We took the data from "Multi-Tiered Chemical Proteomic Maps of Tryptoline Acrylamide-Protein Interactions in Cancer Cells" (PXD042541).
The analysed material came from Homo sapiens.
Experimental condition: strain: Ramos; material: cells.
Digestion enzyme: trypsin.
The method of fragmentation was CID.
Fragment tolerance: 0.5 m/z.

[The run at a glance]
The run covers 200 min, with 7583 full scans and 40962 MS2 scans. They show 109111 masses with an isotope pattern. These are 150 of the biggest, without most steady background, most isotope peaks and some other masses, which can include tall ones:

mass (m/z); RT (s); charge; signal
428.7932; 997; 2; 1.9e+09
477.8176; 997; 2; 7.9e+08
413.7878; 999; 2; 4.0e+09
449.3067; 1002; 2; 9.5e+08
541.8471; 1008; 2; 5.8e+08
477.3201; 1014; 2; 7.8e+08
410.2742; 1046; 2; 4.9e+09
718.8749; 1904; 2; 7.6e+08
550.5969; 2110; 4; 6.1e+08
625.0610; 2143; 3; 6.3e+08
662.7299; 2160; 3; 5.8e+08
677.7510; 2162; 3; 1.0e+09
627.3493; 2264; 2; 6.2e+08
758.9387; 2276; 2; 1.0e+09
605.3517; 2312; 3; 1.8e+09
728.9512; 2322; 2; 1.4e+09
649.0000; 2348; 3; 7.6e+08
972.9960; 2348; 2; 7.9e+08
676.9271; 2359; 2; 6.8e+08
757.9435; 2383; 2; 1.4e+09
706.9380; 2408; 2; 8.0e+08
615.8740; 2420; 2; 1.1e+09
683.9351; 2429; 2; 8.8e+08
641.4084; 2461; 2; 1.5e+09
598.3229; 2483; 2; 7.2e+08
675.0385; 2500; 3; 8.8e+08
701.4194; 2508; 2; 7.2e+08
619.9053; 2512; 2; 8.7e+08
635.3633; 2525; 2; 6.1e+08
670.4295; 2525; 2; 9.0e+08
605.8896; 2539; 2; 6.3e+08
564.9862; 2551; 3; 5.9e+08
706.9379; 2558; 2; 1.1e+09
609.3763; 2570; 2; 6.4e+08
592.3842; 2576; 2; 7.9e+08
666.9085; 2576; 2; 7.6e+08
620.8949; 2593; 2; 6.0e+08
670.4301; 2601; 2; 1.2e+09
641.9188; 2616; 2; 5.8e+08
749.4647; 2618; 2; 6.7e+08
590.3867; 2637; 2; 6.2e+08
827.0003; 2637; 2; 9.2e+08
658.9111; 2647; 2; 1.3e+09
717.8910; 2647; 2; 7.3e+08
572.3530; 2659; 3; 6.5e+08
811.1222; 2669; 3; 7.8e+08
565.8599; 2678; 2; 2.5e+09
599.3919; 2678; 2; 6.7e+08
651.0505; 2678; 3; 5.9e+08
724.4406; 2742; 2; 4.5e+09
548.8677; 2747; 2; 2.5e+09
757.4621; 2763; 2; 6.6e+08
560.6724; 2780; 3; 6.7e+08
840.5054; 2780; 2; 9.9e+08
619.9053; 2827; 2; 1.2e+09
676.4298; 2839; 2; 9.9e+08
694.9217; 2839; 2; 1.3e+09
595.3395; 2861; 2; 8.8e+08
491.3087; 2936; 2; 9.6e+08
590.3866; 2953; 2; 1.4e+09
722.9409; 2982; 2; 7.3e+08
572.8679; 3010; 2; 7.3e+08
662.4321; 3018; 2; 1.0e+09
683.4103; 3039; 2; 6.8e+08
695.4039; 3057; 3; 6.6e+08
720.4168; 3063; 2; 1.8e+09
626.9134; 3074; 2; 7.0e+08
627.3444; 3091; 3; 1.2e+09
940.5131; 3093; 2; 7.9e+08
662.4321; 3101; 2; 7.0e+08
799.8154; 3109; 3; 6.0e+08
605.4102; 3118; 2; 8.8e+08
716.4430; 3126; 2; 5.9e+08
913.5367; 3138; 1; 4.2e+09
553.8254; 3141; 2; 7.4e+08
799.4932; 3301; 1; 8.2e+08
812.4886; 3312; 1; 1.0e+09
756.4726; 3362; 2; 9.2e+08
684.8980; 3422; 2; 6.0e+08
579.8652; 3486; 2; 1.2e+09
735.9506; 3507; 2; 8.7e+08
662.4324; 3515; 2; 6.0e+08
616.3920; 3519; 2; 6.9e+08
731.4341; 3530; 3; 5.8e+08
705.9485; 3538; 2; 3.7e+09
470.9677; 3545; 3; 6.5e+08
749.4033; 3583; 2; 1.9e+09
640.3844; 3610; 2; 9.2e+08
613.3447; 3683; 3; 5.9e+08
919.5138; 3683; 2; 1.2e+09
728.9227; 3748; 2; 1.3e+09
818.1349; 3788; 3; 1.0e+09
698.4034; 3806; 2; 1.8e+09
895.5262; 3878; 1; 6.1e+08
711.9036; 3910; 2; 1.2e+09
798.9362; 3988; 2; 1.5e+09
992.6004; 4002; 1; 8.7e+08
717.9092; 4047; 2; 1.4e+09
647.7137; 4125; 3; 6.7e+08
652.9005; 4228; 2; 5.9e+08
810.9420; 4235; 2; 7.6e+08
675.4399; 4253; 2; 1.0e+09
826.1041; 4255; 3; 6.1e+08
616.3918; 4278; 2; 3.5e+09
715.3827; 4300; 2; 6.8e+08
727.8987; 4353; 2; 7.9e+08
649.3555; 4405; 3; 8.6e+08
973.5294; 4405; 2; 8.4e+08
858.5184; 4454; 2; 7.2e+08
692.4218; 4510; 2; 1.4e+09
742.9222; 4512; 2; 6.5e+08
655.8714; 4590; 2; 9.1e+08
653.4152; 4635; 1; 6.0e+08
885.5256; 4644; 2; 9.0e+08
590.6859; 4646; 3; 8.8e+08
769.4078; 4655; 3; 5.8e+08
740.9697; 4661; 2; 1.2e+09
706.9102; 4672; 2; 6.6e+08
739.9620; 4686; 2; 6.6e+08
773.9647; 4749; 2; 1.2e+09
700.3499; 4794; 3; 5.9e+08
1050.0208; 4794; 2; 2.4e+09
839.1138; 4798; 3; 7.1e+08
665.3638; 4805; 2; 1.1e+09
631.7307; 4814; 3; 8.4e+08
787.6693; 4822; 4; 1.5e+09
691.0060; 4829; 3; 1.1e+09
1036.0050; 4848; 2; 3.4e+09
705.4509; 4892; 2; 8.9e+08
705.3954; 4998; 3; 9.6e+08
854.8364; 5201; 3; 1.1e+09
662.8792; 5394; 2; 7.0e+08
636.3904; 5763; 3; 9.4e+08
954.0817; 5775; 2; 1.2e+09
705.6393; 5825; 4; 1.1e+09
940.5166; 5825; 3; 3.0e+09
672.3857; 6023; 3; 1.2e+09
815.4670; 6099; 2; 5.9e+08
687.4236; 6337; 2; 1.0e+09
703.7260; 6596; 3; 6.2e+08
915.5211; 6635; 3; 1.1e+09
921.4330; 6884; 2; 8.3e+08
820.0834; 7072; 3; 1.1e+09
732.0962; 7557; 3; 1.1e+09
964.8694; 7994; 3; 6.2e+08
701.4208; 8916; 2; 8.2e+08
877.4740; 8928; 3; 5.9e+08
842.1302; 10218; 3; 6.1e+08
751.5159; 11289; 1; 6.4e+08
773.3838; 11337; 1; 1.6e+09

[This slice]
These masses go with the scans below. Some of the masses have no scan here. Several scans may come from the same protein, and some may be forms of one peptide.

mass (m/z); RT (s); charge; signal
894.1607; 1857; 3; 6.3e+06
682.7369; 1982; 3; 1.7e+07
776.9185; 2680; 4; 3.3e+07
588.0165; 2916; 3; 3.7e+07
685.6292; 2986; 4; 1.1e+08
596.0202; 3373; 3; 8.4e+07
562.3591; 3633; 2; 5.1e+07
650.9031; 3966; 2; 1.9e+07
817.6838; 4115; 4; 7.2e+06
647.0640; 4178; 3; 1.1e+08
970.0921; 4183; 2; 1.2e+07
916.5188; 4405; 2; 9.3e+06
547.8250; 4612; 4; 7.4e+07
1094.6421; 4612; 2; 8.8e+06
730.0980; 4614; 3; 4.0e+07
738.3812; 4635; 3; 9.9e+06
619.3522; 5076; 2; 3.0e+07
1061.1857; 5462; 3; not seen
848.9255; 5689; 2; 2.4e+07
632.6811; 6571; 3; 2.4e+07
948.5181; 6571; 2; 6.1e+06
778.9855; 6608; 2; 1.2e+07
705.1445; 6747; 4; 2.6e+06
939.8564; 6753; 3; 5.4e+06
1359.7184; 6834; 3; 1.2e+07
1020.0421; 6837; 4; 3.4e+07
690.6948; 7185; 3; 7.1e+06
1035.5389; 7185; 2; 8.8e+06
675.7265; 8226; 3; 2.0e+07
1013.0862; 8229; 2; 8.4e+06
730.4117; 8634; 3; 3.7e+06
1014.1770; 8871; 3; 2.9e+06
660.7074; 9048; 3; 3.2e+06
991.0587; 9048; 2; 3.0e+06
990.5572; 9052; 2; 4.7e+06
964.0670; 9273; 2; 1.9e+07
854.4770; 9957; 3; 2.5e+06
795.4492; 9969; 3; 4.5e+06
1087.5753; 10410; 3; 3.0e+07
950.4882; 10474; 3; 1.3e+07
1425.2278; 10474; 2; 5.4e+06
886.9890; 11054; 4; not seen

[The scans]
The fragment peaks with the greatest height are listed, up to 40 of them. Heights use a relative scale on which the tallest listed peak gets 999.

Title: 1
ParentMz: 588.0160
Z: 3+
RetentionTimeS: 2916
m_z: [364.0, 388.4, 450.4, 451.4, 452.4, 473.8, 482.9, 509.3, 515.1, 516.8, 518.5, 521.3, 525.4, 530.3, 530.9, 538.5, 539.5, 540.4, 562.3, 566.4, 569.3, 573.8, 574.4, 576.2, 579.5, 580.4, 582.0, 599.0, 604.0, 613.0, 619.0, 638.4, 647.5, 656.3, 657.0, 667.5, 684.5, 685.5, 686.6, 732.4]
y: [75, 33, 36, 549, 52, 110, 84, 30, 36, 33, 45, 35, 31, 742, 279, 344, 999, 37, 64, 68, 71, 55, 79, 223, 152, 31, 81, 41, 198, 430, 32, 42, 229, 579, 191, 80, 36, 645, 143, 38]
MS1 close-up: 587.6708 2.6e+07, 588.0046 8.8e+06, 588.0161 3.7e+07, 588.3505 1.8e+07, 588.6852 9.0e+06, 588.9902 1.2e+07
Candidates, best first:
- K(+304.21)SDVETIFSK(+304.21) (prob. 60%)
- (+304.21)-KSDVETIFSK(+304.21) (prob. 15%)
The peaks do not settle the modification site.
Protein: RNA-binding protein Raly (RALY, Q9UKM9), if the peptide is right
Peak annotations for the first candidate: {"450.4": "y(5)(2+)", "451.4": "y(1)", "452.4": "y(1) M+1", "473.8": "b(6)-H2O(2+)", "482.9": "b(6)(2+)", "515.1": "y(6)(2+)", "538.5": "y(2)", "539.5": "b(7)(2+)", "604.0": "b(8)-H2O(2+)", "613.0": "b(8)(2+)", "647.5": "b(9)-H2O(2+)", "656.3": "b(9)(2+)", "667.5": "y(3)-H2O", "685.5": "y(3)", "686.6": "y(3) M+1"}

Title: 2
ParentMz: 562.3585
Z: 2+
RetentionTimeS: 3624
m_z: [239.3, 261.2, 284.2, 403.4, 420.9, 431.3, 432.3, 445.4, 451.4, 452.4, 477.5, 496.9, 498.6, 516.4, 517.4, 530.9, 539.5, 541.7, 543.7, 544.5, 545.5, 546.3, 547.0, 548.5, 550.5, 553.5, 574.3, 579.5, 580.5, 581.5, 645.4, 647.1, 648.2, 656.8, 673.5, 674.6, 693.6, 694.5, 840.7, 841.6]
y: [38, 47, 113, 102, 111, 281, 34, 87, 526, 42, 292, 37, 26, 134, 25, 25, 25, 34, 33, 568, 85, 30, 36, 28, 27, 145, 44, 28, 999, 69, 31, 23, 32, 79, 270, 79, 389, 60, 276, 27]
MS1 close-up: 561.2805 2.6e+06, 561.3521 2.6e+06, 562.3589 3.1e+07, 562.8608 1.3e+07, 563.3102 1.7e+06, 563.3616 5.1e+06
Candidates, best first:
- VAIFIEK(+304.21) (prob. 98%)
Protein: Protein RCC2 (RCC2, Q9P258)
Peak annotations: {"284.2": "b(3)", "403.4": "a(4)", "420.9": "y(4)(2+)", "431.3": "b(4)", "432.3": "b(4) M+1", "451.4": "y(1)", "452.4": "y(1) M+1", "477.5": "y(5)(2+)", "516.4": "a(5)", "544.5": "b(5)", "545.5": "b(5) M+1", "553.5": "prec-H2O(2+)", "580.5": "y(2)", "581.5": "y(2) M+1", "645.4": "a(6)", "673.5": "b(6)", "674.6": "b(6) M+1", "693.6": "y(3)", "694.5": "y(3) M+1", "840.7": "y(4)", "841.6": "y(4) M+1"}

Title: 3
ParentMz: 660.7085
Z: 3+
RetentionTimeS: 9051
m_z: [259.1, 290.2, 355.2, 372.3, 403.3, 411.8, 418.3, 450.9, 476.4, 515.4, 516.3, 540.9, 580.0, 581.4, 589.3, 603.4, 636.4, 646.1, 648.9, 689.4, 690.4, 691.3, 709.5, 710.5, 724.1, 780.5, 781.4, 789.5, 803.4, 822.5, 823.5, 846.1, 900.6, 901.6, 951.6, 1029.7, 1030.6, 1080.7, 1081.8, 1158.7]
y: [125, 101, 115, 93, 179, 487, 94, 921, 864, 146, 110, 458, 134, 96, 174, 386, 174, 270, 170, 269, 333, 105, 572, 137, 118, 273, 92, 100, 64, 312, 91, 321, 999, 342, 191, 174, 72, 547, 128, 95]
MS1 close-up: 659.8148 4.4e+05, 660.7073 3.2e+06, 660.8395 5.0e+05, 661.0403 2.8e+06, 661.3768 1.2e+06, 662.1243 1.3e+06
Candidates, best first:
- (+304.21)-LYQLEEPLSSILDR (prob. 99%)
Protein: Ubiquitin carboxyl-terminal hydrolase 11 (USP11, P51784)
Peak annotations: {"290.2": "y(2)", "355.2": "b(3)(2+)", "403.3": "y(3)", "411.8": "b(4)(2+)", "418.3": "b(1)", "450.9": "y(8)(2+)", "476.4": "b(5)(2+)", "515.4": "y(9)(2+)", "516.3": "y(4)", "540.9": "b(6)(2+)", "580.0": "y(10)(2+)", "581.4": "b(2)", "589.3": "b(7)(2+)", "603.4": "y(5)", "636.4": "y(11)(2+)", "646.1": "b(8)(2+)", "689.4": "b(9)(2+)", "690.4": "y(6)", "691.3": "y(6) M+1", "709.5": "b(3)", "710.5": "b(3) M+1", "724.1": "b(10)-H2O(2+)", "780.5": "b(11)-H2O(2+)", "789.5": "b(11)(2+)", "803.4": "y(7)", "822.5": "b(4)", "823.5": "b(4) M+1", "846.1": "b(12)(2+)", "900.6": "y(8)", "901.6": "y(8) M+1", "951.6": "b(5)", "1029.7": "y(9)", "1030.6": "y(9) M+1", "1080.7": "b(6)", "1081.8": "b(6) M+1", "1158.7": "y(10)"}

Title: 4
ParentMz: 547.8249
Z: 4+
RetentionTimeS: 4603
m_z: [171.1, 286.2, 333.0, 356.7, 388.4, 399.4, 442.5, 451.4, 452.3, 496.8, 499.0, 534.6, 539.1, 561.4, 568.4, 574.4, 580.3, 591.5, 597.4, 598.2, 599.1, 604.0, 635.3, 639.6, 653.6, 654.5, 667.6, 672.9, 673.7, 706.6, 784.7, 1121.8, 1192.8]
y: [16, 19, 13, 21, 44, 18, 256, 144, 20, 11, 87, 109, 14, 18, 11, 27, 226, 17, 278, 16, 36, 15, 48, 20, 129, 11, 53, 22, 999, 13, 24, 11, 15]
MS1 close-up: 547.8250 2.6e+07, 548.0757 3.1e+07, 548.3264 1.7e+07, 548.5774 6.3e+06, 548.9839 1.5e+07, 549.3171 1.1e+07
Candidates, best first:
- AVDIPHMDIEALK(+304.21)K(+304.21) (prob. 99%)
Protein: Large ribosomal subunit protein uL1 (RPL10A, P62906)
Peak annotations: {"286.2": "b(3)", "442.5": "y(2)(2+)", "451.4": "y(1)", "452.3": "y(1) M+1", "499.0": "y(3)(2+)", "534.6": "y(4)(2+)", "580.3": "b(13)(3+)", "599.1": "y(5)(2+)", "635.3": "y(11)(3+)", "653.6": "b(12)(2+)", "673.7": "y(12)(3+)"}

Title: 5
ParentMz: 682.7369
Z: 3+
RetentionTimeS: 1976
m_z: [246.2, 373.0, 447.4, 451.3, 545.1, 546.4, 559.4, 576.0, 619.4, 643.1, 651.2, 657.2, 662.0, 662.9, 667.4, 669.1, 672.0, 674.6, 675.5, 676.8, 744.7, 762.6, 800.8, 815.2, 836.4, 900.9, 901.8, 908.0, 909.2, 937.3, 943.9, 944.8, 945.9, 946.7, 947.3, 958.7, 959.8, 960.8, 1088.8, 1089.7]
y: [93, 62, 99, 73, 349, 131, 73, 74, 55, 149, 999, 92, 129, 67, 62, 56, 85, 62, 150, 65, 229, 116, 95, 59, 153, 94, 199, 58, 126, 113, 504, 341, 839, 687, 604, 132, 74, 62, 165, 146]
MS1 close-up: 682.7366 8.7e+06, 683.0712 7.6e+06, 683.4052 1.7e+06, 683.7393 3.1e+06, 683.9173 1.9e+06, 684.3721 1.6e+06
Candidates, best first:
- (+304.21)-AAVESPVPK(+304.21)PSEAR (prob. 99%)
Protein: Transmembrane protein 102 (TMEM102, Q8N9M5)
Peak annotations: {"246.2": "y(2)", "447.4": "b(2)", "545.1": "y(7)(2+)", "546.4": "b(3)", "559.4": "y(5)", "643.1": "y(9)(2+)", "675.5": "b(4)", "744.7": "b(9)(2+)", "762.6": "b(5)", "800.8": "y(12)(2+)", "836.4": "y(13)(2+) or b(11)(2+)", "900.9": "b(12)(2+)", "958.7": "b(7)", "959.8": "b(7) M+1", "1088.8": "y(7)"}

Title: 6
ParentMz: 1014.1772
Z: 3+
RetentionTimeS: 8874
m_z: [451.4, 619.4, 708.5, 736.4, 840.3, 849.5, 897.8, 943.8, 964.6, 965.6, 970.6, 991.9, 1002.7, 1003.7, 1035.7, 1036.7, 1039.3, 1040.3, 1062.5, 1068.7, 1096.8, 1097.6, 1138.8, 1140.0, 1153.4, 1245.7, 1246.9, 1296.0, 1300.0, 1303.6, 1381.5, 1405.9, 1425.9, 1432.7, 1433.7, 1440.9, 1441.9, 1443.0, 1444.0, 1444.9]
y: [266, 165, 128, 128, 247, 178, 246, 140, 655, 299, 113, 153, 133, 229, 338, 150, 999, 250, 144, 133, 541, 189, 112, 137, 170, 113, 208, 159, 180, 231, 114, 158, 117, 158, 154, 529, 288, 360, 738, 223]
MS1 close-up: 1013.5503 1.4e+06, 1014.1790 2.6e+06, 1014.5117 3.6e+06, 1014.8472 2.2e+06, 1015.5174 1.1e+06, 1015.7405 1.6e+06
Candidates, best first:
- (+304.21)-MNWIDAPDDVFYMATEETRK(+304.21) (prob. 99%)
Protein: Metastasis-associated protein MTA1 (MTA1, Q13330)
Peak annotations: {"451.4": "y(1)", "708.5": "y(3)", "736.4": "b(3)", "840.3": "y(11)(2+)", "849.5": "b(4)", "897.8": "y(12)(2+)", "964.6": "b(5)", "965.6": "b(5) M+1", "1003.7": "y(14)(2+)", "1035.7": "b(6)", "1036.7": "b(6) M+1", "1039.3": "y(15)(2+)", "1096.8": "y(16)(2+)", "1138.8": "y(7)", "1153.4": "y(17)(2+)", "1296.0": "b(19)(2+)", "1303.6": "y(19)(2+)", "1432.7": "y(9)", "1433.7": "y(9) M+1"}

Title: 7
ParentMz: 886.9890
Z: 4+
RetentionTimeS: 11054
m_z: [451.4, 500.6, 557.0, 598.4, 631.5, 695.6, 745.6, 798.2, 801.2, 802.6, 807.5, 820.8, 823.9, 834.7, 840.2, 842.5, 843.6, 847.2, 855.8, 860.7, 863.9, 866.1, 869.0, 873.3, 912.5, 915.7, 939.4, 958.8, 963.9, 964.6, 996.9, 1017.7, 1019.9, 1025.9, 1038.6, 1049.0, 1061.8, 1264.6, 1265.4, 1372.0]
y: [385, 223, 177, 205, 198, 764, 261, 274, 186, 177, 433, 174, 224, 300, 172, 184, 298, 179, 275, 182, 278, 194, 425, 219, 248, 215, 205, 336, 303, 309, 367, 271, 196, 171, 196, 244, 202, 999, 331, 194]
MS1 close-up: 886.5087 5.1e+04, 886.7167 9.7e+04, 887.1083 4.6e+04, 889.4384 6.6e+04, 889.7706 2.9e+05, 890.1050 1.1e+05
Candidates, best first: no peptide assigned

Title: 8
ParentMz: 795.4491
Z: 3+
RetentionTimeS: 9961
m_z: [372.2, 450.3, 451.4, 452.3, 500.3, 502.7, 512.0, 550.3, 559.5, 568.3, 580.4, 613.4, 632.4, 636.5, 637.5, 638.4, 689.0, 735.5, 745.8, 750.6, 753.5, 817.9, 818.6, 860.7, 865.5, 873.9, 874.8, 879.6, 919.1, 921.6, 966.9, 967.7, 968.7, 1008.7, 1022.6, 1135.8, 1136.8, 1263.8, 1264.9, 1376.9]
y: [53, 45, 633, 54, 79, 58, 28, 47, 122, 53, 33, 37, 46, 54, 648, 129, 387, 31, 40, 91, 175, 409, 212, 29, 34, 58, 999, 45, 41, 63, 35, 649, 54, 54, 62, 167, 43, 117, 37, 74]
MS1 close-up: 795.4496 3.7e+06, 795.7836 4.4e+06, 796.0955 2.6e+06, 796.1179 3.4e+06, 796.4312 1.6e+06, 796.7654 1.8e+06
Candidates, best first:
- (+304.21)-TSLEDATLQIEELWK(+304.21) (prob. 99%)
Protein: PMS1 protein homolog 1 (PMS1, P54277)
Peak annotations: {"451.4": "y(1)", "452.3": "y(1) M+1", "512.0": "b(7)(2+)", "559.5": "b(8)-H2O(2+)", "632.4": "b(9)(2+)", "637.5": "y(2)", "638.4": "y(2) M+1", "689.0": "b(10)(2+)", "735.5": "b(4)", "750.6": "y(3)", "753.5": "b(11)(2+)", "817.9": "b(12)(2+)", "874.8": "b(13)(2+)", "879.6": "y(4)", "921.6": "b(6)", "967.7": "b(14)(2+)", "1008.7": "y(5)", "1022.6": "b(7)", "1135.8": "b(8)", "1136.8": "b(8) M+1", "1263.8": "b(9)", "1264.9": "b(9) M+1", "1376.9": "b(10)"}

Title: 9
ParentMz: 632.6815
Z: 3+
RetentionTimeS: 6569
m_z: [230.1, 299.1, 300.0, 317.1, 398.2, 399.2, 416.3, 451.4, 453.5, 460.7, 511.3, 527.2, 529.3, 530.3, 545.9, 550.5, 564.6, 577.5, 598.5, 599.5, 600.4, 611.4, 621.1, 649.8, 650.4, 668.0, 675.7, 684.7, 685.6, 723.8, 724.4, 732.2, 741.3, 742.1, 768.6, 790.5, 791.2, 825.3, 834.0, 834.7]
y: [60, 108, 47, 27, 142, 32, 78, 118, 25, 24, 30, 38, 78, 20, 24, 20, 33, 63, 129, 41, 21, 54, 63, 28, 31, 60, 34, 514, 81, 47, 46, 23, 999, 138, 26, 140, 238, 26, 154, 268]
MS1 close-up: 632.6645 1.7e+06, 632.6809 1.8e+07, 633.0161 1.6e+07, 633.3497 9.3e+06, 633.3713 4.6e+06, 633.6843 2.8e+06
Candidates, best first:
- NDSVIVDTFHGLFK(+304.21) (prob. 99%)
Protein: Ubiquitin carboxyl-terminal hydrolase 11 (USP11, P51784) (or a close relative)
Peak annotations: {"230.1": "b(2)", "299.1": "b(3)-H2O", "317.1": "b(3)", "398.2": "b(4)-H2O", "416.3": "b(4)", "451.4": "y(1)", "529.3": "b(5)", "530.3": "b(5) M+1", "577.5": "y(7)(2+)", "598.5": "y(2)", "599.5": "y(2) M+1", "611.4": "b(6)-NH3", "649.8": "b(12)(2+)", "684.7": "y(9)(2+)", "741.3": "y(10)(2+)", "768.6": "y(4)", "790.5": "y(11)(2+)", "834.0": "y(12)(2+)"}

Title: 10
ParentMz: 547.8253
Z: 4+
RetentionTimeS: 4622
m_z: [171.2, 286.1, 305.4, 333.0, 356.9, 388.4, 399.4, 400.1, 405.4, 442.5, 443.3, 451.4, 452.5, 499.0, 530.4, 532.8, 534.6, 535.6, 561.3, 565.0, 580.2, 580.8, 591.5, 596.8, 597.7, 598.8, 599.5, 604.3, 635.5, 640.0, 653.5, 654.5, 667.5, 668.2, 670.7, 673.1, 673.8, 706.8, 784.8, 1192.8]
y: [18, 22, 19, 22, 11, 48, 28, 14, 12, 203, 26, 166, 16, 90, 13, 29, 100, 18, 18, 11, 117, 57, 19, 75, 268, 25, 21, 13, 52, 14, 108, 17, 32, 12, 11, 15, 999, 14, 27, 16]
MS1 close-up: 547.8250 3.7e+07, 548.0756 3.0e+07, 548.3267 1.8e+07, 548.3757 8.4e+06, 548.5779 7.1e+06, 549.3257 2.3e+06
Same precursor as scan 4 and at about the same time. Recurring here: scan 4's b(12)(2+), b(13)(3+), y(1), y(2)(2+), y(3)(2+), y(4)(2+), y(11)(3+) and y(12)(3+).
Candidates, best first:
- AVDIPHMDIEALK(+304.21)K(+304.21) (prob. 99%)
Protein: Large ribosomal subunit protein uL1 (RPL10A, P62906)
Peak annotations: {"286.1": "b(3)", "399.4": "b(4)", "442.5": "y(2)(2+)", "451.4": "y(1)", "452.5": "y(1) M+1", "499.0": "y(3)(2+)", "534.6": "y(4)(2+)", "580.2": "b(13)(3+)", "596.8": "b(11)(2+)", "597.7": "y(10)(3+)", "635.5": "y(11)(3+)", "653.5": "b(12)(2+)", "673.8": "y(12)(3+)"}

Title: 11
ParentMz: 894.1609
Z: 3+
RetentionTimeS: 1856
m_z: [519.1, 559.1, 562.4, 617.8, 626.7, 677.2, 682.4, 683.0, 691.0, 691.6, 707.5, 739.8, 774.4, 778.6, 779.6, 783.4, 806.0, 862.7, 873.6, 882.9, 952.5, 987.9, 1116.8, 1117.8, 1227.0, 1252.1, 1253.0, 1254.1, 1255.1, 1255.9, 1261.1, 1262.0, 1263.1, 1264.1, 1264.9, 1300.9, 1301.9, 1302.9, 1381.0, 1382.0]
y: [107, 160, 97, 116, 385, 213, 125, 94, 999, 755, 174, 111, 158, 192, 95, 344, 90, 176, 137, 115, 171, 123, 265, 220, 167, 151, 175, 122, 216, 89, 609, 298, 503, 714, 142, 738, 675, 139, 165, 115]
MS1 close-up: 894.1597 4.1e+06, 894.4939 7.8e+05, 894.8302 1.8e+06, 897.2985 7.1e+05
Candidates, best first:
- (+304.21)-K(+304.21)ANNSQEPSPQLASSVASTR (prob. 90%)
Protein: PDZ and LIM domain protein 5 (PDLIM5, Q96HC4)
Peak annotations: {"519.1": "b(4)(2+)", "559.1": "y(11)(2+)", "626.7": "b(6)(2+)", "691.0": "b(7)(2+)", "707.5": "y(7)", "739.8": "b(8)(2+)", "778.6": "y(8)", "783.4": "b(9)(2+)", "873.6": "y(9)-H2O", "952.5": "b(12)(2+)", "987.9": "b(13)(2+)", "1116.8": "y(11)", "1117.8": "y(11) M+1", "1300.9": "y(13)", "1301.9": "y(13) M+1", "1381.0": "b(7)", "1382.0": "b(7) M+1"}

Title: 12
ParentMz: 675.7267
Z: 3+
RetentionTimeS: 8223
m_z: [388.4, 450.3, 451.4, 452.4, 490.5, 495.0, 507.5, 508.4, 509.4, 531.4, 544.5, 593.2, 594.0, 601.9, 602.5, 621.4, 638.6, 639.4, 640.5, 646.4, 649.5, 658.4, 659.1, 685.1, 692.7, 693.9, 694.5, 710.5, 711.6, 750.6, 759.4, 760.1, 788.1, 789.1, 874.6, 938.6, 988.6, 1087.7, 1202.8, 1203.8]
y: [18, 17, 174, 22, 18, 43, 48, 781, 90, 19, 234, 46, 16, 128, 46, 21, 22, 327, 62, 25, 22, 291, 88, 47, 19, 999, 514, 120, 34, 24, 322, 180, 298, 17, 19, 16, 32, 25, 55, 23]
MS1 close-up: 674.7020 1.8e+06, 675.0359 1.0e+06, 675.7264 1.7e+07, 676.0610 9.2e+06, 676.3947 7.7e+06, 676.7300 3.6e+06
Candidates, best first:
- (+304.21)-ILDIDNVDLAMGK(+304.21) (prob. 99%)
Protein: Mitochondrial import inner membrane translocase subunit TIM44 (TIMM44, O43615)
Peak annotations: {"451.4": "y(1)", "452.4": "y(1) M+1", "495.0": "b(6)(2+)", "508.4": "y(2)", "509.4": "y(2) M+1", "531.4": "b(2)", "544.5": "b(7)(2+)", "601.9": "b(8)(2+)", "621.4": "y(3)-H2O", "639.4": "y(3)", "640.5": "y(3) M+1", "646.4": "b(3)", "649.5": "b(9)-H2O(2+)", "658.4": "b(9)(2+)", "685.1": "b(10)-H2O(2+)", "693.9": "b(10)(2+)", "710.5": "y(4)", "711.6": "y(4) M+1", "750.6": "b(11)-H2O(2+)", "759.4": "b(11)(2+) or b(4)", "788.1": "b(12)(2+)", "874.6": "b(5)", "938.6": "y(6)", "988.6": "b(6)", "1087.7": "b(7)", "1202.8": "b(8)", "1203.8": "b(8) M+1"}

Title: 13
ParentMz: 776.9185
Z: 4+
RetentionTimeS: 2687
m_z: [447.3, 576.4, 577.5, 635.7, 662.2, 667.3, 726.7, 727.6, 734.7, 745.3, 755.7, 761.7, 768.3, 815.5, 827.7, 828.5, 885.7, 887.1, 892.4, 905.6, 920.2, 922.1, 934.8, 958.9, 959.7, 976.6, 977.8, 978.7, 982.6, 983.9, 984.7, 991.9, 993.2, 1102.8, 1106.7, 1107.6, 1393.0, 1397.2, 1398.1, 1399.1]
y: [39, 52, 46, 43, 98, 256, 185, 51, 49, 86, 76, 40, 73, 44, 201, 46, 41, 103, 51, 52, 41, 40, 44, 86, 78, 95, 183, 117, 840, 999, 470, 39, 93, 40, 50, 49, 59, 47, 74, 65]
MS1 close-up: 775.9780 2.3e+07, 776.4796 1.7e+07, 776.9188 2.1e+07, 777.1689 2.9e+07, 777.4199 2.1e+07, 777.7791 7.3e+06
Candidates, best first:
- (+304.21)-FSTYTSDK(+304.21)DENK(+304.21)LSEASGGR (prob. 99%)
Protein: Zinc finger CCCH domain-containing protein 15 (ZC3H15, Q8WU90)
Peak annotations: {"447.3": "y(5)", "576.4": "y(6)", "662.2": "y(10)(2+)", "667.3": "y(13)(3+)", "726.7": "y(11)(2+)", "734.7": "y(15)(3+)", "768.3": "y(16)(3+)", "827.7": "b(9)(2+)", "887.1": "b(15)(3+)", "958.9": "b(18)(3+)", "977.8": "b(19)(3+)", "1106.7": "b(7)"}

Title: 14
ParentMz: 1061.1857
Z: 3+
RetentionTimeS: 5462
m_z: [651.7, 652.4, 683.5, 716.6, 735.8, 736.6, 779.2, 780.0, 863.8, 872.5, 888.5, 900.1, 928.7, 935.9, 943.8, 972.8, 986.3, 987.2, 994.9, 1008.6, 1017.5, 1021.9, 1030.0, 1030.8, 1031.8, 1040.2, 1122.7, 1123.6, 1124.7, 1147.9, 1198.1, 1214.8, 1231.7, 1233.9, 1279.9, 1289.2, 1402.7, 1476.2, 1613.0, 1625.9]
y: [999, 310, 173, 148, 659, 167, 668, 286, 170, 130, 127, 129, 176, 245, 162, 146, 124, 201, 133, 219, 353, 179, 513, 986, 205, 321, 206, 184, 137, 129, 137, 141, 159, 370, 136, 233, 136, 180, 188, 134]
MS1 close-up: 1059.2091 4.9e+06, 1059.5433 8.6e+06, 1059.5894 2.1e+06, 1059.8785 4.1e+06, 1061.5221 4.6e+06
Candidates, best first:
- (+304.21)-RLLSPAGSSGAPASPAC(+57.02)SSPPSSEFMDVN as its M+1 isotope (prob. 30%)
- (+304.21)-R(+0.98)LLSPAGSSGAPASPAC(+57.02)SSPPSSEFMDVN (prob. 5%)
The extra dalton could be deamidation or an isotope peak.
Protein: Ubiquitin carboxyl-terminal hydrolase 11 (USP11, P51784), if the peptide is right
Peak annotations for the first candidate: {"651.7": "b(11)(2+)", "735.8": "b(13)(2+)", "779.2": "b(14)(2+)", "1030.0": "b(19)(2+)", "1122.7": "y(10)", "1123.6": "y(10) M+1"}

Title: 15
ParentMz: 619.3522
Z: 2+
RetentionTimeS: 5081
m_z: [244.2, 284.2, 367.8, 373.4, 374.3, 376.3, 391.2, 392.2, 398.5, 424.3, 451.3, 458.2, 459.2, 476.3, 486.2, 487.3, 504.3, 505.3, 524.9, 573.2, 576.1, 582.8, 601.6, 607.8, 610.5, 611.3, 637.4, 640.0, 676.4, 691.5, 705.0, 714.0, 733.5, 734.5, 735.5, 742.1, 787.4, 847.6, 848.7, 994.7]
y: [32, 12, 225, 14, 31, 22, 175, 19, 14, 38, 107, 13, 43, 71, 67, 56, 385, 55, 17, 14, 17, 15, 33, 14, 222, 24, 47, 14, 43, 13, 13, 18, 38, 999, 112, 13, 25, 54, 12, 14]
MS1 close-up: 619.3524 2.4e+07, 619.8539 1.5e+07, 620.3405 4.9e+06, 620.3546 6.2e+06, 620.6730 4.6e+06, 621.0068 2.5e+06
Candidates, best first:
- QDFLPWK(+304.21) (prob. 99%)
Protein: Metastasis-associated protein MTA1 (MTA1, Q13330) (or a close relative)
Peak annotations: {"244.2": "b(2)", "391.2": "b(3)", "392.2": "b(3) M+1", "424.3": "y(4)(2+)", "451.3": "y(1)", "476.3": "a(4)", "486.2": "b(4)-H2O", "504.3": "b(4)", "505.3": "b(4) M+1", "610.5": "prec-H2O(2+)", "637.4": "y(2)", "734.5": "y(3)", "735.5": "y(3) M+1", "787.4": "b(6)", "847.6": "y(4)", "848.7": "y(4) M+1"}

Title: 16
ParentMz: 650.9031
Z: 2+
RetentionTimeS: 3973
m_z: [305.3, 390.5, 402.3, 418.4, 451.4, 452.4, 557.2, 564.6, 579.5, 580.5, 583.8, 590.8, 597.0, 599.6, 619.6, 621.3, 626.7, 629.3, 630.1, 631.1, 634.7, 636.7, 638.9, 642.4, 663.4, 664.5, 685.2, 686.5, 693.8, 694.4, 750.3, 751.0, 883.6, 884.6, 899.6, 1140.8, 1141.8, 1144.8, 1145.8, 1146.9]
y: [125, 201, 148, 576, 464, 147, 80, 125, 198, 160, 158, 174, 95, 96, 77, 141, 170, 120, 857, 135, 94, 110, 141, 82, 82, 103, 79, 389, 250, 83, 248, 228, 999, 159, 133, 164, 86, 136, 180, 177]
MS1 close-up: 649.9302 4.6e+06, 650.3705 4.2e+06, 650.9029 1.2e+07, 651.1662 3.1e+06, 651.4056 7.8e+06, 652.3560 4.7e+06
Candidates, best first:
- (+304.21)-LPAALEQVR (prob. 85%)
Protein: Next to BRCA1 gene 1 protein (NBR1, Q14596)
Peak annotations: {"390.5": "a(1)", "402.3": "y(3)", "418.4": "b(1)", "883.6": "y(8)", "884.6": "y(8) M+1", "899.6": "b(6)"}

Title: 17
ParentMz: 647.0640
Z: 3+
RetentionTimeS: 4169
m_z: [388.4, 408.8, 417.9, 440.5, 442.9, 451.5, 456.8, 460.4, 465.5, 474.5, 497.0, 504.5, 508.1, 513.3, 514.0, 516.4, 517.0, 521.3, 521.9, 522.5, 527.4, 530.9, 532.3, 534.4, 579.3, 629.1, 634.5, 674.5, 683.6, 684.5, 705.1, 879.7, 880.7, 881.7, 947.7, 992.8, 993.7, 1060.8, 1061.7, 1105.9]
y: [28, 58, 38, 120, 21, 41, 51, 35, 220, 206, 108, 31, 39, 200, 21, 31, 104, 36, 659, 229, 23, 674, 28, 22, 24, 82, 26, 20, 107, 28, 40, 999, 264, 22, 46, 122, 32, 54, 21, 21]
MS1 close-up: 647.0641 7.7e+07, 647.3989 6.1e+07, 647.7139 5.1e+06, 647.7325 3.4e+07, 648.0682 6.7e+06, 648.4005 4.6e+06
Candidates, best first:
- TK(+304.21)DGQILPVPNVVVR (prob. 85%)
Protein: Protein RCC2 (RCC2, Q9P258)
Peak annotations: {"417.9": "b(5)(2+)", "440.5": "y(8)(2+)", "465.5": "b(6)-H2O(2+)", "474.5": "b(6)(2+)", "497.0": "y(9)(2+)", "516.4": "b(2)-H2O", "521.9": "b(7)-H2O(2+)", "530.9": "b(7)(2+)", "534.4": "b(2)", "629.1": "b(9)(2+)", "683.6": "y(6)", "684.5": "y(6) M+1", "879.7": "y(8)", "880.7": "y(8) M+1", "947.7": "b(6)", "992.8": "y(9)", "993.7": "y(9) M+1", "1060.8": "b(7)", "1061.7": "b(7) M+1", "1105.9": "y(10)"}

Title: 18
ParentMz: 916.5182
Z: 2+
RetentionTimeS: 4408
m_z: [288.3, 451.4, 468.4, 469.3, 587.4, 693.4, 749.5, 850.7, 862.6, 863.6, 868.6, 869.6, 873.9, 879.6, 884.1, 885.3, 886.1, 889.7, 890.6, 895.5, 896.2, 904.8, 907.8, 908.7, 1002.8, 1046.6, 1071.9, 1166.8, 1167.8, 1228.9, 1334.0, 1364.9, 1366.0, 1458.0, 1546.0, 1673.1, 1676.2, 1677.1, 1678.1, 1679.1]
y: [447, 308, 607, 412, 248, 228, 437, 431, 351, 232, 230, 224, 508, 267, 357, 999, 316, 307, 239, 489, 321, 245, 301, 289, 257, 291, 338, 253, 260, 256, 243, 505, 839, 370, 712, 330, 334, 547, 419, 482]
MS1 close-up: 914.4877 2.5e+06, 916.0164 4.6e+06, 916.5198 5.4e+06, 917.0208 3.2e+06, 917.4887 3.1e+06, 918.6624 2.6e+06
Candidates, best first:
- (+304.21)-AGAQQALTSLSPDLR (prob. 60%)
Protein: Xylulose kinase (XYLB, O75191), if the peptide is right
Peak annotations: {"288.3": "y(2)", "587.4": "y(5)", "907.8": "prec-H2O(2+)", "1228.9": "b(10)-NH3"}

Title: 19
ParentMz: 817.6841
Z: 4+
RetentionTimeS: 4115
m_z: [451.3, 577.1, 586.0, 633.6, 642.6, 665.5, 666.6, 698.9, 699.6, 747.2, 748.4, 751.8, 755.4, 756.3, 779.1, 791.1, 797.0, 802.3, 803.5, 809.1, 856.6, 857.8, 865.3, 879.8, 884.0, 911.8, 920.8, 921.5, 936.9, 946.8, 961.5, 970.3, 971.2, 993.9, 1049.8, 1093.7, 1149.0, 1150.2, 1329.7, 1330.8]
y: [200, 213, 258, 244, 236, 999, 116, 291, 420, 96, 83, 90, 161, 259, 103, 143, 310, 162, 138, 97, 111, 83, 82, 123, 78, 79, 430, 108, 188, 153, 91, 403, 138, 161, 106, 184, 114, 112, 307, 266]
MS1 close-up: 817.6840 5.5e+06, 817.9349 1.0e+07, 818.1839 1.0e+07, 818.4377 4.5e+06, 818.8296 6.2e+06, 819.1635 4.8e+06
Candidates, best first:
- (+304.21)-TTPLQTHSIIISDQVPSDQDAHQYLR (prob. 90%)
Protein: Testis-specific Y-encoded-like protein 1 (TSPYL1, Q9H0U9)
Peak annotations: {"451.3": "y(3)", "586.0": "b(8)(2+)", "642.6": "b(9)(2+)", "665.5": "y(11)(2+)", "779.1": "y(13)(2+)", "856.6": "b(13)(2+)", "879.8": "y(15)(2+)", "911.8": "b(14)-H2O(2+)", "920.8": "b(14)(2+)", "921.5": "y(24)(3+)", "936.9": "y(16)(2+)", "946.8": "b(6)", "970.3": "b(15)(2+)", "1049.8": "y(18)(2+)", "1329.7": "y(11)", "1330.8": "y(11) M+1"}

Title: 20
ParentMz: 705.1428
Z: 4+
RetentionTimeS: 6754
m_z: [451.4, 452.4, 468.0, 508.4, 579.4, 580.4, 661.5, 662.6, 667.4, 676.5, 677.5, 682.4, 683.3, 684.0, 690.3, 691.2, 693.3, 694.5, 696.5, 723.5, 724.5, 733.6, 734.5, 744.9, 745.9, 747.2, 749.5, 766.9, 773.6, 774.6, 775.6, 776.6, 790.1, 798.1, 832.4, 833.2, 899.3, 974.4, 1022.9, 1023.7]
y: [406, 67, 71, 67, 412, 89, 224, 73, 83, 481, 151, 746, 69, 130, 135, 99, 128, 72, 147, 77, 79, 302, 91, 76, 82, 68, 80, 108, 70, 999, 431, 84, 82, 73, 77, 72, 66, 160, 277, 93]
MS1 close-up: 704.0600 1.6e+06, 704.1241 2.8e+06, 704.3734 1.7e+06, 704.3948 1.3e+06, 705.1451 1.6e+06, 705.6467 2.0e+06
Candidates, best first:
- (+304.21)-VDAALPPGEGSVVNWSGQGLQK(+304.21) (prob. 90%)
Protein: Centrosomal protein of 97 kDa (CEP97, Q8IW35)
Peak annotations: {"451.4": "y(1)", "452.4": "y(1) M+1", "468.0": "y(6)(2+)", "579.4": "y(2)", "580.4": "y(2) M+1", "661.5": "b(4)", "662.6": "b(4) M+1", "749.5": "y(4)", "774.6": "b(5)", "775.6": "b(5) M+1", "974.4": "y(16)(2+)", "1022.9": "y(17)(2+)"}

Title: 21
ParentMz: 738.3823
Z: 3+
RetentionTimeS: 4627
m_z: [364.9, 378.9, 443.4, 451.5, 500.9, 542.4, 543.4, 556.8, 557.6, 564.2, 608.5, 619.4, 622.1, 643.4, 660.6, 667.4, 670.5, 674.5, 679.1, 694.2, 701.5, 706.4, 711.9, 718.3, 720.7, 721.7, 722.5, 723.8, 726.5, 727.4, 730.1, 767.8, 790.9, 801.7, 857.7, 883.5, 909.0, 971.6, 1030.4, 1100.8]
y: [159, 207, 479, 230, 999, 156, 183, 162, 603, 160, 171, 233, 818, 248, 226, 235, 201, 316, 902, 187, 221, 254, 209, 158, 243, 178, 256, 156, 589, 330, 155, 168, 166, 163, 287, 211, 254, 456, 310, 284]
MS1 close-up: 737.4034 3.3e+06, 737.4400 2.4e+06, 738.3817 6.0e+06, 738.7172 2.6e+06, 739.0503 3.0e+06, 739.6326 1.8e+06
Candidates, best first:
- (+304.21)-INSHEDLENLTTYGFR (prob. 99%)
Protein: PMS1 protein homolog 1 (PMS1, P54277)
Peak annotations: {"378.9": "b(4)(2+)", "443.4": "b(5)(2+)", "500.9": "b(6)(2+)", "542.4": "y(4)", "557.6": "b(7)(2+)", "619.4": "b(3)", "622.1": "b(8)(2+)", "643.4": "y(5)", "679.1": "b(9)(2+)", "720.7": "y(12)-H2O(2+)", "726.5": "b(10)-H2O(2+) or y(6)-H2O", "857.7": "y(7)", "971.6": "y(8)", "1100.8": "y(9)"}

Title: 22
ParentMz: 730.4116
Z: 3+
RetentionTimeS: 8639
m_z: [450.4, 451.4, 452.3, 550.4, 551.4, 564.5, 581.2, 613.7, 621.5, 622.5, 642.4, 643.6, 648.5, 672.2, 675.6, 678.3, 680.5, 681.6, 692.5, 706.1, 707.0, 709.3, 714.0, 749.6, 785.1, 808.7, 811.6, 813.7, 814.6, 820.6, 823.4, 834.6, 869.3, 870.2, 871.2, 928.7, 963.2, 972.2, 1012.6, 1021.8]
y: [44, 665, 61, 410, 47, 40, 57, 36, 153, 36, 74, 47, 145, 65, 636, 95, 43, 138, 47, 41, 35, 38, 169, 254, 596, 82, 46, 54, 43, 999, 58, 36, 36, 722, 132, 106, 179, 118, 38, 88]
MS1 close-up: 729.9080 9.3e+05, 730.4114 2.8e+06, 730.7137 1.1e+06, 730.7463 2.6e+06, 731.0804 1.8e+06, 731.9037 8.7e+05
Candidates, best first:
- DIGEGNLSTAAAAALAAAAVK(+304.21) (prob. 90%)
Protein: SWI/SNF complex subunit SMARCC2 (SMARCC2, Q8TAQ2)
Peak annotations: {"451.4": "y(1)", "452.3": "y(1) M+1", "550.4": "y(2)", "551.4": "y(2) M+1", "621.5": "y(3)", "622.5": "y(3) M+1", "678.3": "b(15)(2+)", "692.5": "y(4)", "714.0": "b(16)(2+)", "749.6": "b(17)(2+)", "785.1": "b(18)(2+)", "820.6": "b(19)(2+)", "834.6": "y(6)", "870.2": "b(20)(2+)", "972.2": "y(19)-H2O(2+)"}

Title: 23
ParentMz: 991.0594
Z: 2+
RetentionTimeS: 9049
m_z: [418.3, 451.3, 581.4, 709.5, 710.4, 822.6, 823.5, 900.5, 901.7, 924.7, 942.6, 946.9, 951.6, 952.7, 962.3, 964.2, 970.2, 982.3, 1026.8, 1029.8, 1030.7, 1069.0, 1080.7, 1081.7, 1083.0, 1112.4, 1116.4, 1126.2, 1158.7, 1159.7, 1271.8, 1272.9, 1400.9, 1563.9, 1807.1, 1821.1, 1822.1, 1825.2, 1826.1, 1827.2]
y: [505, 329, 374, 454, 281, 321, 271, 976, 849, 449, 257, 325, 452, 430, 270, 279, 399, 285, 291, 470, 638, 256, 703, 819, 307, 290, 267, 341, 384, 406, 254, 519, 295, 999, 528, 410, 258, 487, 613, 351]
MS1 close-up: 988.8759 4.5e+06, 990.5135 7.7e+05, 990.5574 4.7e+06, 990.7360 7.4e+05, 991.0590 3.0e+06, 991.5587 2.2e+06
Candidates, best first:
- (+304.21)-LYQLEEPLSSILDR as its M+1 isotope (prob. 80%)
- (+304.21)-LYQ(+0.98)LEEPLSSILDR (prob. 10%)
The extra dalton could be deamidation or an isotope peak.
Protein: Ubiquitin carboxyl-terminal hydrolase 11 (USP11, P51784)
Peak annotations for the first candidate: {"418.3": "b(1)", "581.4": "b(2)", "709.5": "b(3)", "822.6": "b(4)", "900.5": "y(8)", "951.6": "b(5)", "1029.8": "y(9)", "1080.7": "b(6)", "1158.7": "y(10)", "1159.7": "b(7)-H2O", "1271.8": "y(11)"}

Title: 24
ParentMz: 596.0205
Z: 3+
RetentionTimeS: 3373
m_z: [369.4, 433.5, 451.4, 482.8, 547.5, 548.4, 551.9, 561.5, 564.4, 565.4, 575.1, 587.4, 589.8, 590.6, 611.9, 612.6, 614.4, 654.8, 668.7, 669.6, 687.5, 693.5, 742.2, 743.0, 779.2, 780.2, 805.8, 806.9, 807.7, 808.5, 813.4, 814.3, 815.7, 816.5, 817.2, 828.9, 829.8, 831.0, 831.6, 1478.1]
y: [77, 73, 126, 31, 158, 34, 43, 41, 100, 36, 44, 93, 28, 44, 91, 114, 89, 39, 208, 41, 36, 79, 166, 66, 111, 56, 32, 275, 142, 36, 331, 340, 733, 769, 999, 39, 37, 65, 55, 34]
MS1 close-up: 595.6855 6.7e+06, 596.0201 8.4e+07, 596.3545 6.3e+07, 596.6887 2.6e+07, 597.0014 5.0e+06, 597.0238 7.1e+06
Candidates, best first:
- (+304.21)-K(+304.21)QVEELFER (prob. 99%)
Protein: General transcription factor II-I (GTF2I, P78347)
Peak annotations: {"369.4": "b(1)(2+)", "451.4": "y(3)", "547.5": "b(4)(2+)", "564.4": "y(4)", "565.4": "y(4) M+1", "611.9": "b(5)(2+)", "668.7": "b(6)(2+)", "693.5": "y(5)", "742.2": "b(7)(2+)", "806.9": "b(8)(2+)"}

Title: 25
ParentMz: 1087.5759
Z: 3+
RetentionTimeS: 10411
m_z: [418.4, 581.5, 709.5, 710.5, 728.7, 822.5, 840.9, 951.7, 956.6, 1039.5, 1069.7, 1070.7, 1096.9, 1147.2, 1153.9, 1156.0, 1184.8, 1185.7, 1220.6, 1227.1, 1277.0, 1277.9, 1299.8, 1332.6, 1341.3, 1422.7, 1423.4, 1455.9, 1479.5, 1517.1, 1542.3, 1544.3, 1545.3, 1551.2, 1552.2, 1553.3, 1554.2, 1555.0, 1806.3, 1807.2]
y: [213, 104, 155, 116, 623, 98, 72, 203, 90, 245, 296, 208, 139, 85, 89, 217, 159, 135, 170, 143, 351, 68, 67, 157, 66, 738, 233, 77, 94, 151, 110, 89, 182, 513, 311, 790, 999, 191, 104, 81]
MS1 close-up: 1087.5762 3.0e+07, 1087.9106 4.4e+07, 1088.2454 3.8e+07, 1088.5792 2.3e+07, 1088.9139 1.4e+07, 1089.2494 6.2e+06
Compared with scan 3, this peptide measures about 1280.60 Da heavier. The peaks in common include that scan's b(2), b(3), b(4) and b(5). Shifted by that mass, divided by the ion's charge: that scan's y(9)(2+) to 1156.0 (y(20)(2+) here), y(11)(2+) to 1277.0 (y(22)(2+) here).
Candidates, best first:
- (+304.21)-LYQLEEPLSSILDRDDIFVYEVSGR (prob. 99%)
Protein: Ubiquitin carboxyl-terminal hydrolase 11 (USP11, P51784)
Peak annotations: {"418.4": "y(4)", "581.5": "b(2)", "709.5": "b(3)", "710.5": "y(6)", "728.7": "y(12)(2+)", "822.5": "b(4)", "951.7": "b(5)", "956.6": "y(8)", "1039.5": "b(15)(2+)", "1069.7": "y(9)", "1070.7": "y(9) M+1", "1096.9": "b(16)(2+)", "1156.0": "y(20)(2+)", "1184.8": "y(10)", "1185.7": "y(10) M+1", "1227.1": "b(18)(2+)", "1277.0": "y(22)(2+)", "1299.8": "y(11)", "1455.9": "y(12)", "1544.3": "b(24)(2+)"}

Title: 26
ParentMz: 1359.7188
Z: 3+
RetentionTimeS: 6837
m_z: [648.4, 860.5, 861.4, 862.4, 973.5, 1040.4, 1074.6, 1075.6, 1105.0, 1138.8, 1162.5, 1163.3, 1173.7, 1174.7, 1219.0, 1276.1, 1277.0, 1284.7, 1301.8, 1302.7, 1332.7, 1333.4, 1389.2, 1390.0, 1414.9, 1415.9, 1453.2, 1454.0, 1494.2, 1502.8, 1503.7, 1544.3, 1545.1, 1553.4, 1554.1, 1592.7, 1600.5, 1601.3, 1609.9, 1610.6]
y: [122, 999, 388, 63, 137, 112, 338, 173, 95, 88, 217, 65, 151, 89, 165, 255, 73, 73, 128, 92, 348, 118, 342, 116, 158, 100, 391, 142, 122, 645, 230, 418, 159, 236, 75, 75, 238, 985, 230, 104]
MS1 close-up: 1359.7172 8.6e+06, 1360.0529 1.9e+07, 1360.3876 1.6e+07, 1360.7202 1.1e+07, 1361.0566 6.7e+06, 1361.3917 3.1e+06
Candidates, best first:
- (+304.21)-K(+304.21)INSSPNVNTTASGVEDLNIIQVTIPDDDNER (prob. 90%)
Protein: General transcription factor II-I (GTF2I, P78347)
Peak annotations: {"648.4": "y(5)", "860.5": "y(7)", "861.4": "y(7) M+1", "973.5": "y(8)", "1040.4": "b(15)(2+)", "1074.6": "y(9)", "1075.6": "y(9) M+1", "1105.0": "b(16)(2+)", "1138.8": "b(5)", "1162.5": "b(17)(2+)", "1173.7": "y(10)", "1174.7": "y(10) M+1", "1219.0": "b(18)(2+)", "1276.1": "b(19)(2+)", "1284.7": "y(11)-NH3", "1301.8": "y(11)", "1302.7": "y(11) M+1", "1332.7": "b(20)(2+)", "1389.2": "b(21)(2+)", "1414.9": "y(12)", "1415.9": "y(12) M+1", "1453.2": "b(22)(2+)", "1600.5": "b(25)-H2O(2+)", "1609.9": "b(25)(2+)"}

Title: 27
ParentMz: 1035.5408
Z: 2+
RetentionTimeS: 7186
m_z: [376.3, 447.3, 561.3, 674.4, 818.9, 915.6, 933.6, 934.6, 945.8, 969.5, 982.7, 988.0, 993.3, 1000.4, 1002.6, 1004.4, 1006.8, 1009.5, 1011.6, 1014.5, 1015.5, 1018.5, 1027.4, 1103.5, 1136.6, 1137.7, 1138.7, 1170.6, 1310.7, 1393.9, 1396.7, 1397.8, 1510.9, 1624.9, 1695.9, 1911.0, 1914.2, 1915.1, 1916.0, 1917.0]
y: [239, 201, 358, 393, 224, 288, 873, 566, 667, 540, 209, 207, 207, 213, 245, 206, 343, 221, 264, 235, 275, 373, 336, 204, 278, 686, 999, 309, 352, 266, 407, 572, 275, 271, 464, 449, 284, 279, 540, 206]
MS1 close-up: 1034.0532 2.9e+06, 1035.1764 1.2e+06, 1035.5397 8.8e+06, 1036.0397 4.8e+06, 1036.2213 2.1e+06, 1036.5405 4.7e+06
Candidates, best first:
- (+304.21)-AANLSGDC(+57.02)SLVNEIFR (prob. 90%)
Protein: Mitochondrial inner membrane protease ATP23 homolog (ATP23, Q9Y6H3)
Peak annotations: {"376.3": "b(1)", "447.3": "b(2)", "561.3": "b(3)", "674.4": "b(4)", "915.6": "b(7)-H2O", "933.6": "b(7)", "934.6": "b(7) M+1", "1027.4": "prec-NH3(2+)", "1137.7": "y(9)", "1396.7": "y(12)"}

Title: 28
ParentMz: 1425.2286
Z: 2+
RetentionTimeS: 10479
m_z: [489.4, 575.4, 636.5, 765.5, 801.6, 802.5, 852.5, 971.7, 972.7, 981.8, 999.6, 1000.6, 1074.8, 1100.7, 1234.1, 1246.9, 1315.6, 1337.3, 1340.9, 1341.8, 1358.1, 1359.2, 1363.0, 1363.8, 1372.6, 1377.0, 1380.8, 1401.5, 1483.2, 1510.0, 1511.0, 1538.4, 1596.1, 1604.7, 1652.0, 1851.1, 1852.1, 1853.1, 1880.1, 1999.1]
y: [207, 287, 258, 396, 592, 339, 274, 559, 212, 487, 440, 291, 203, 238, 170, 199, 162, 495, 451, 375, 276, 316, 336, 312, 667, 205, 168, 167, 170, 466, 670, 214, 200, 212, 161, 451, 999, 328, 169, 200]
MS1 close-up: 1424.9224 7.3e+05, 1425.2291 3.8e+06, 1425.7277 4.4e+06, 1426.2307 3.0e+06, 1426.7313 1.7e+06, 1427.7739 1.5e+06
Candidates, best first:
- (+304.21)-ALFESFPEDFYVEGLPEGVPFR (prob. 99%)
Protein: General transcription factor II-I (GTF2I, P78347)
Peak annotations: {"489.4": "b(2)", "575.4": "y(5)", "636.5": "b(3)", "765.5": "b(4)", "801.6": "y(7)", "802.5": "y(7) M+1", "852.5": "b(5)", "971.7": "y(9)", "972.7": "y(9) M+1", "981.8": "b(6)-H2O", "999.6": "b(6)", "1000.6": "b(6) M+1", "1100.7": "y(10)", "1340.9": "b(9)", "1341.8": "b(9) M+1", "1363.0": "y(12)", "1363.8": "y(12) M+1", "1510.0": "y(13)", "1851.1": "y(16)"}

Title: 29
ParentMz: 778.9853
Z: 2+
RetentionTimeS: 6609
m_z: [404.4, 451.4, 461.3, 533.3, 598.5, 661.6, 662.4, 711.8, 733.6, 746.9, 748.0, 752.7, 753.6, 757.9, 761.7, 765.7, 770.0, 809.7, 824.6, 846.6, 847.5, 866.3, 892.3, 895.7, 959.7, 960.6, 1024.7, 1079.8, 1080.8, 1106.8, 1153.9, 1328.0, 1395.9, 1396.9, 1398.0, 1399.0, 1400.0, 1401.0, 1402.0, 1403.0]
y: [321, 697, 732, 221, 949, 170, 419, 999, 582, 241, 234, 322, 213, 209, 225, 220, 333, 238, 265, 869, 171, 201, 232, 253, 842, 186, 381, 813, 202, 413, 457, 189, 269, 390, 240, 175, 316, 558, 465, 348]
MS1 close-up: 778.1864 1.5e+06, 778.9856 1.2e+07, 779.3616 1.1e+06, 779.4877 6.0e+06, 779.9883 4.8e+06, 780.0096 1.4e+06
Candidates, best first:
- (+304.21)-VEEALLFK(+304.21) (prob. 99%)
Protein: PMS1 protein homolog 1 (PMS1, P54277)
Peak annotations: {"404.4": "b(1)", "451.4": "y(1)", "533.3": "b(2)", "598.5": "y(2)", "662.4": "b(3)", "711.8": "y(3)", "733.6": "b(4)", "770.0": "prec-H2O(2+)", "824.6": "y(4)", "846.6": "b(5)", "847.5": "b(5) M+1", "895.7": "y(5)", "959.7": "b(6)", "960.6": "b(6) M+1", "1024.7": "y(6)", "1106.8": "b(7)", "1153.9": "y(7)"}

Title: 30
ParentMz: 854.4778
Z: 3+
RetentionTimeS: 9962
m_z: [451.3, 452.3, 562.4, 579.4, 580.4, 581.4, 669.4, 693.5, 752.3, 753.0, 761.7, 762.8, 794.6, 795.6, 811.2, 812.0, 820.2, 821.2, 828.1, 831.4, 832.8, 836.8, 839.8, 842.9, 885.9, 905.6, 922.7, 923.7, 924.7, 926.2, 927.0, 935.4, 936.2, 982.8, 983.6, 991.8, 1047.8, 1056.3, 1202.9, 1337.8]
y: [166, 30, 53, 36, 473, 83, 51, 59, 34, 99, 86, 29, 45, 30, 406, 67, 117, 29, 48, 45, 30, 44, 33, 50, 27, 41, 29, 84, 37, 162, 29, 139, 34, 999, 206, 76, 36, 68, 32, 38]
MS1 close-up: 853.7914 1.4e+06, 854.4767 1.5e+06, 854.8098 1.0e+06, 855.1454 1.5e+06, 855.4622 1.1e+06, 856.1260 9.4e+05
Candidates, best first:
- (+304.21)-LQEC(+57.02)IELFTTVETLEK(+304.21) (prob. 90%)
Protein: Ubiquitin carboxyl-terminal hydrolase 11 (USP11, P51784)
Peak annotations: {"451.3": "y(1)", "452.3": "y(1) M+1", "580.4": "y(2)", "581.4": "y(2) M+1", "669.4": "b(8)(2+)", "693.5": "y(3)", "761.7": "b(10)-H2O(2+)", "794.6": "y(4)", "811.2": "b(11)-H2O(2+)", "820.2": "b(11)(2+)", "905.6": "y(5)-H2O", "923.7": "y(5)", "924.7": "y(5) M+1", "926.2": "b(13)-H2O(2+)", "935.4": "b(13)(2+) or y(13)-H2O(2+)", "982.8": "b(14)-H2O(2+)", "991.8": "b(14)(2+)", "1056.3": "b(15)(2+)", "1337.8": "b(8)"}

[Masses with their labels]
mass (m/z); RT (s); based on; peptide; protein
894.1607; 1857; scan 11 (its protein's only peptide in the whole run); (+304.21)-K(+304.21)ANNSQEPSPQLASSVASTR; PDLIM5 (rests on one peptide)
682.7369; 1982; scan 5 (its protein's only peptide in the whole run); (+304.21)-AAVESPVPK(+304.21)PSEAR; TMEM102 (rests on one peptide)
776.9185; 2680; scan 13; (+304.21)-FSTYTSDK(+304.21)DENK(+304.21)LSEASGGR; ZC3H15
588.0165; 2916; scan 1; K(+304.21)SDVETIFSK(+304.21) (uncertain); RALY, if the peptide is right
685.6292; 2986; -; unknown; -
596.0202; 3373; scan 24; (+304.21)-K(+304.21)QVEELFER; GTF2I
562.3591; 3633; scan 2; VAIFIEK(+304.21); RCC2
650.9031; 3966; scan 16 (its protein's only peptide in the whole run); (+304.21)-LPAALEQVR; NBR1 (rests on one peptide)
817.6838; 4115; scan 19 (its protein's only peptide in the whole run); (+304.21)-TTPLQTHSIIISDQVPSDQDAHQYLR; TSPYL1 (rests on one peptide)
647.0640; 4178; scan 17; TK(+304.21)DGQILPVPNVVVR; RCC2
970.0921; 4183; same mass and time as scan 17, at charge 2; TK(+304.21)DGQILPVPNVVVR; RCC2
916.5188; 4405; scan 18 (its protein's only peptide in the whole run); (+304.21)-AGAQQALTSLSPDLR (uncertain); XYLB, if the peptide is right (rests on one peptide)
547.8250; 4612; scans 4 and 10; AVDIPHMDIEALK(+304.21)K(+304.21); RPL10A
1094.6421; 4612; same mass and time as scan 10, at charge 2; AVDIPHMDIEALK(+304.21)K(+304.21); RPL10A
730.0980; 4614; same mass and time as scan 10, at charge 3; AVDIPHMDIEALK(+304.21)K(+304.21); RPL10A
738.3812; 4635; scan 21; (+304.21)-INSHEDLENLTTYGFR; PMS1
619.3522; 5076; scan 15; QDFLPWK(+304.21); MTA1 (or a close relative)
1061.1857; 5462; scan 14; (+304.21)-RLLSPAGSSGAPASPAC(+57.02)SSPPSSEFMDVN as its M+1 isotope (only a guess); USP11, if the peptide is right
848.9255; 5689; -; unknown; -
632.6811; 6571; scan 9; NDSVIVDTFHGLFK(+304.21); USP11 (or a close relative)
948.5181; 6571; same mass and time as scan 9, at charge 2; NDSVIVDTFHGLFK(+304.21); USP11 (or a close relative)
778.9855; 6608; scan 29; (+304.21)-VEEALLFK(+304.21); PMS1
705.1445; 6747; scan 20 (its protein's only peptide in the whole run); (+304.21)-VDAALPPGEGSVVNWSGQGLQK(+304.21); CEP97 (rests on one peptide)
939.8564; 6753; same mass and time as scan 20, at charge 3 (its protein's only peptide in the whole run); (+304.21)-VDAALPPGEGSVVNWSGQGLQK(+304.21); CEP97 (rests on one peptide)
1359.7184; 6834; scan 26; (+304.21)-K(+304.21)INSSPNVNTTASGVEDLNIIQVTIPDDDNER; GTF2I
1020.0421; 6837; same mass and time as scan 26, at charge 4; (+304.21)-K(+304.21)INSSPNVNTTASGVEDLNIIQVTIPDDDNER; GTF2I
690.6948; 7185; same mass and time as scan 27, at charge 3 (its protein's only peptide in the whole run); (+304.21)-AANLSGDC(+57.02)SLVNEIFR; ATP23 (rests on one peptide)
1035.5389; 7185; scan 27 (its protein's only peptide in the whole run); (+304.21)-AANLSGDC(+57.02)SLVNEIFR; ATP23 (rests on one peptide)
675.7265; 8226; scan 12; (+304.21)-ILDIDNVDLAMGK(+304.21); TIMM44
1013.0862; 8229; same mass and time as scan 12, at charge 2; (+304.21)-ILDIDNVDLAMGK(+304.21); TIMM44
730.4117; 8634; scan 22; DIGEGNLSTAAAAALAAAAVK(+304.21); SMARCC2
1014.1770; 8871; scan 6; (+304.21)-MNWIDAPDDVFYMATEETRK(+304.21); MTA1
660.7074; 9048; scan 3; (+304.21)-LYQLEEPLSSILDR; USP11
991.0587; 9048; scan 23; (+304.21)-LYQLEEPLSSILDR as its M+1 isotope (uncertain); USP11
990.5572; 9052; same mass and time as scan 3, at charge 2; (+304.21)-LYQLEEPLSSILDR; USP11
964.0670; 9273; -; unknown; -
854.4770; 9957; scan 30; (+304.21)-LQEC(+57.02)IELFTTVETLEK(+304.21); USP11
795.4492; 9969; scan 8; (+304.21)-TSLEDATLQIEELWK(+304.21); PMS1
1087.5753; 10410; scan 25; (+304.21)-LYQLEEPLSSILDRDDIFVYEVSGR; USP11
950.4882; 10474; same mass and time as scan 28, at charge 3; (+304.21)-ALFESFPEDFYVEGLPEGVPFR; GTF2I
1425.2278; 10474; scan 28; (+304.21)-ALFESFPEDFYVEGLPEGVPFR; GTF2I
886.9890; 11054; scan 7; unknown; -

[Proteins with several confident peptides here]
- Scans 2 and 17: 2 peptides of Protein RCC2 (RCC2, Q9P258). These scans cover residues 312-333 of its 522 residues.
- Scans 3, 9, 23, 25 and 30: 4 peptides of Ubiquitin carboxyl-terminal hydrolase 11 (USP11, P51784). These scans cover residues 450-463, 553-577 and 781-796 of its 963 residues. 1 of the peptides could also come from a close relative. Scan 14 may belong here too.
- Scans 6 and 15: 2 peptides of Metastasis-associated protein MTA1 (MTA1, Q13330). These scans cover residues 312-318 and 648-667 of its 715 residues. 1 of the peptides could also come from a close relative.
- Scans 8, 21 and 29: 3 peptides of PMS1 protein homolog 1 (PMS1, P54277). These scans cover residues 78-93, 596-610 and 752-759 of its 932 residues.
- Scans 24, 26 and 28: 3 peptides of General transcription factor II-I (GTF2I, P78347). These scans cover residues 363-371, 760-781 and 827-858 of its 998 residues.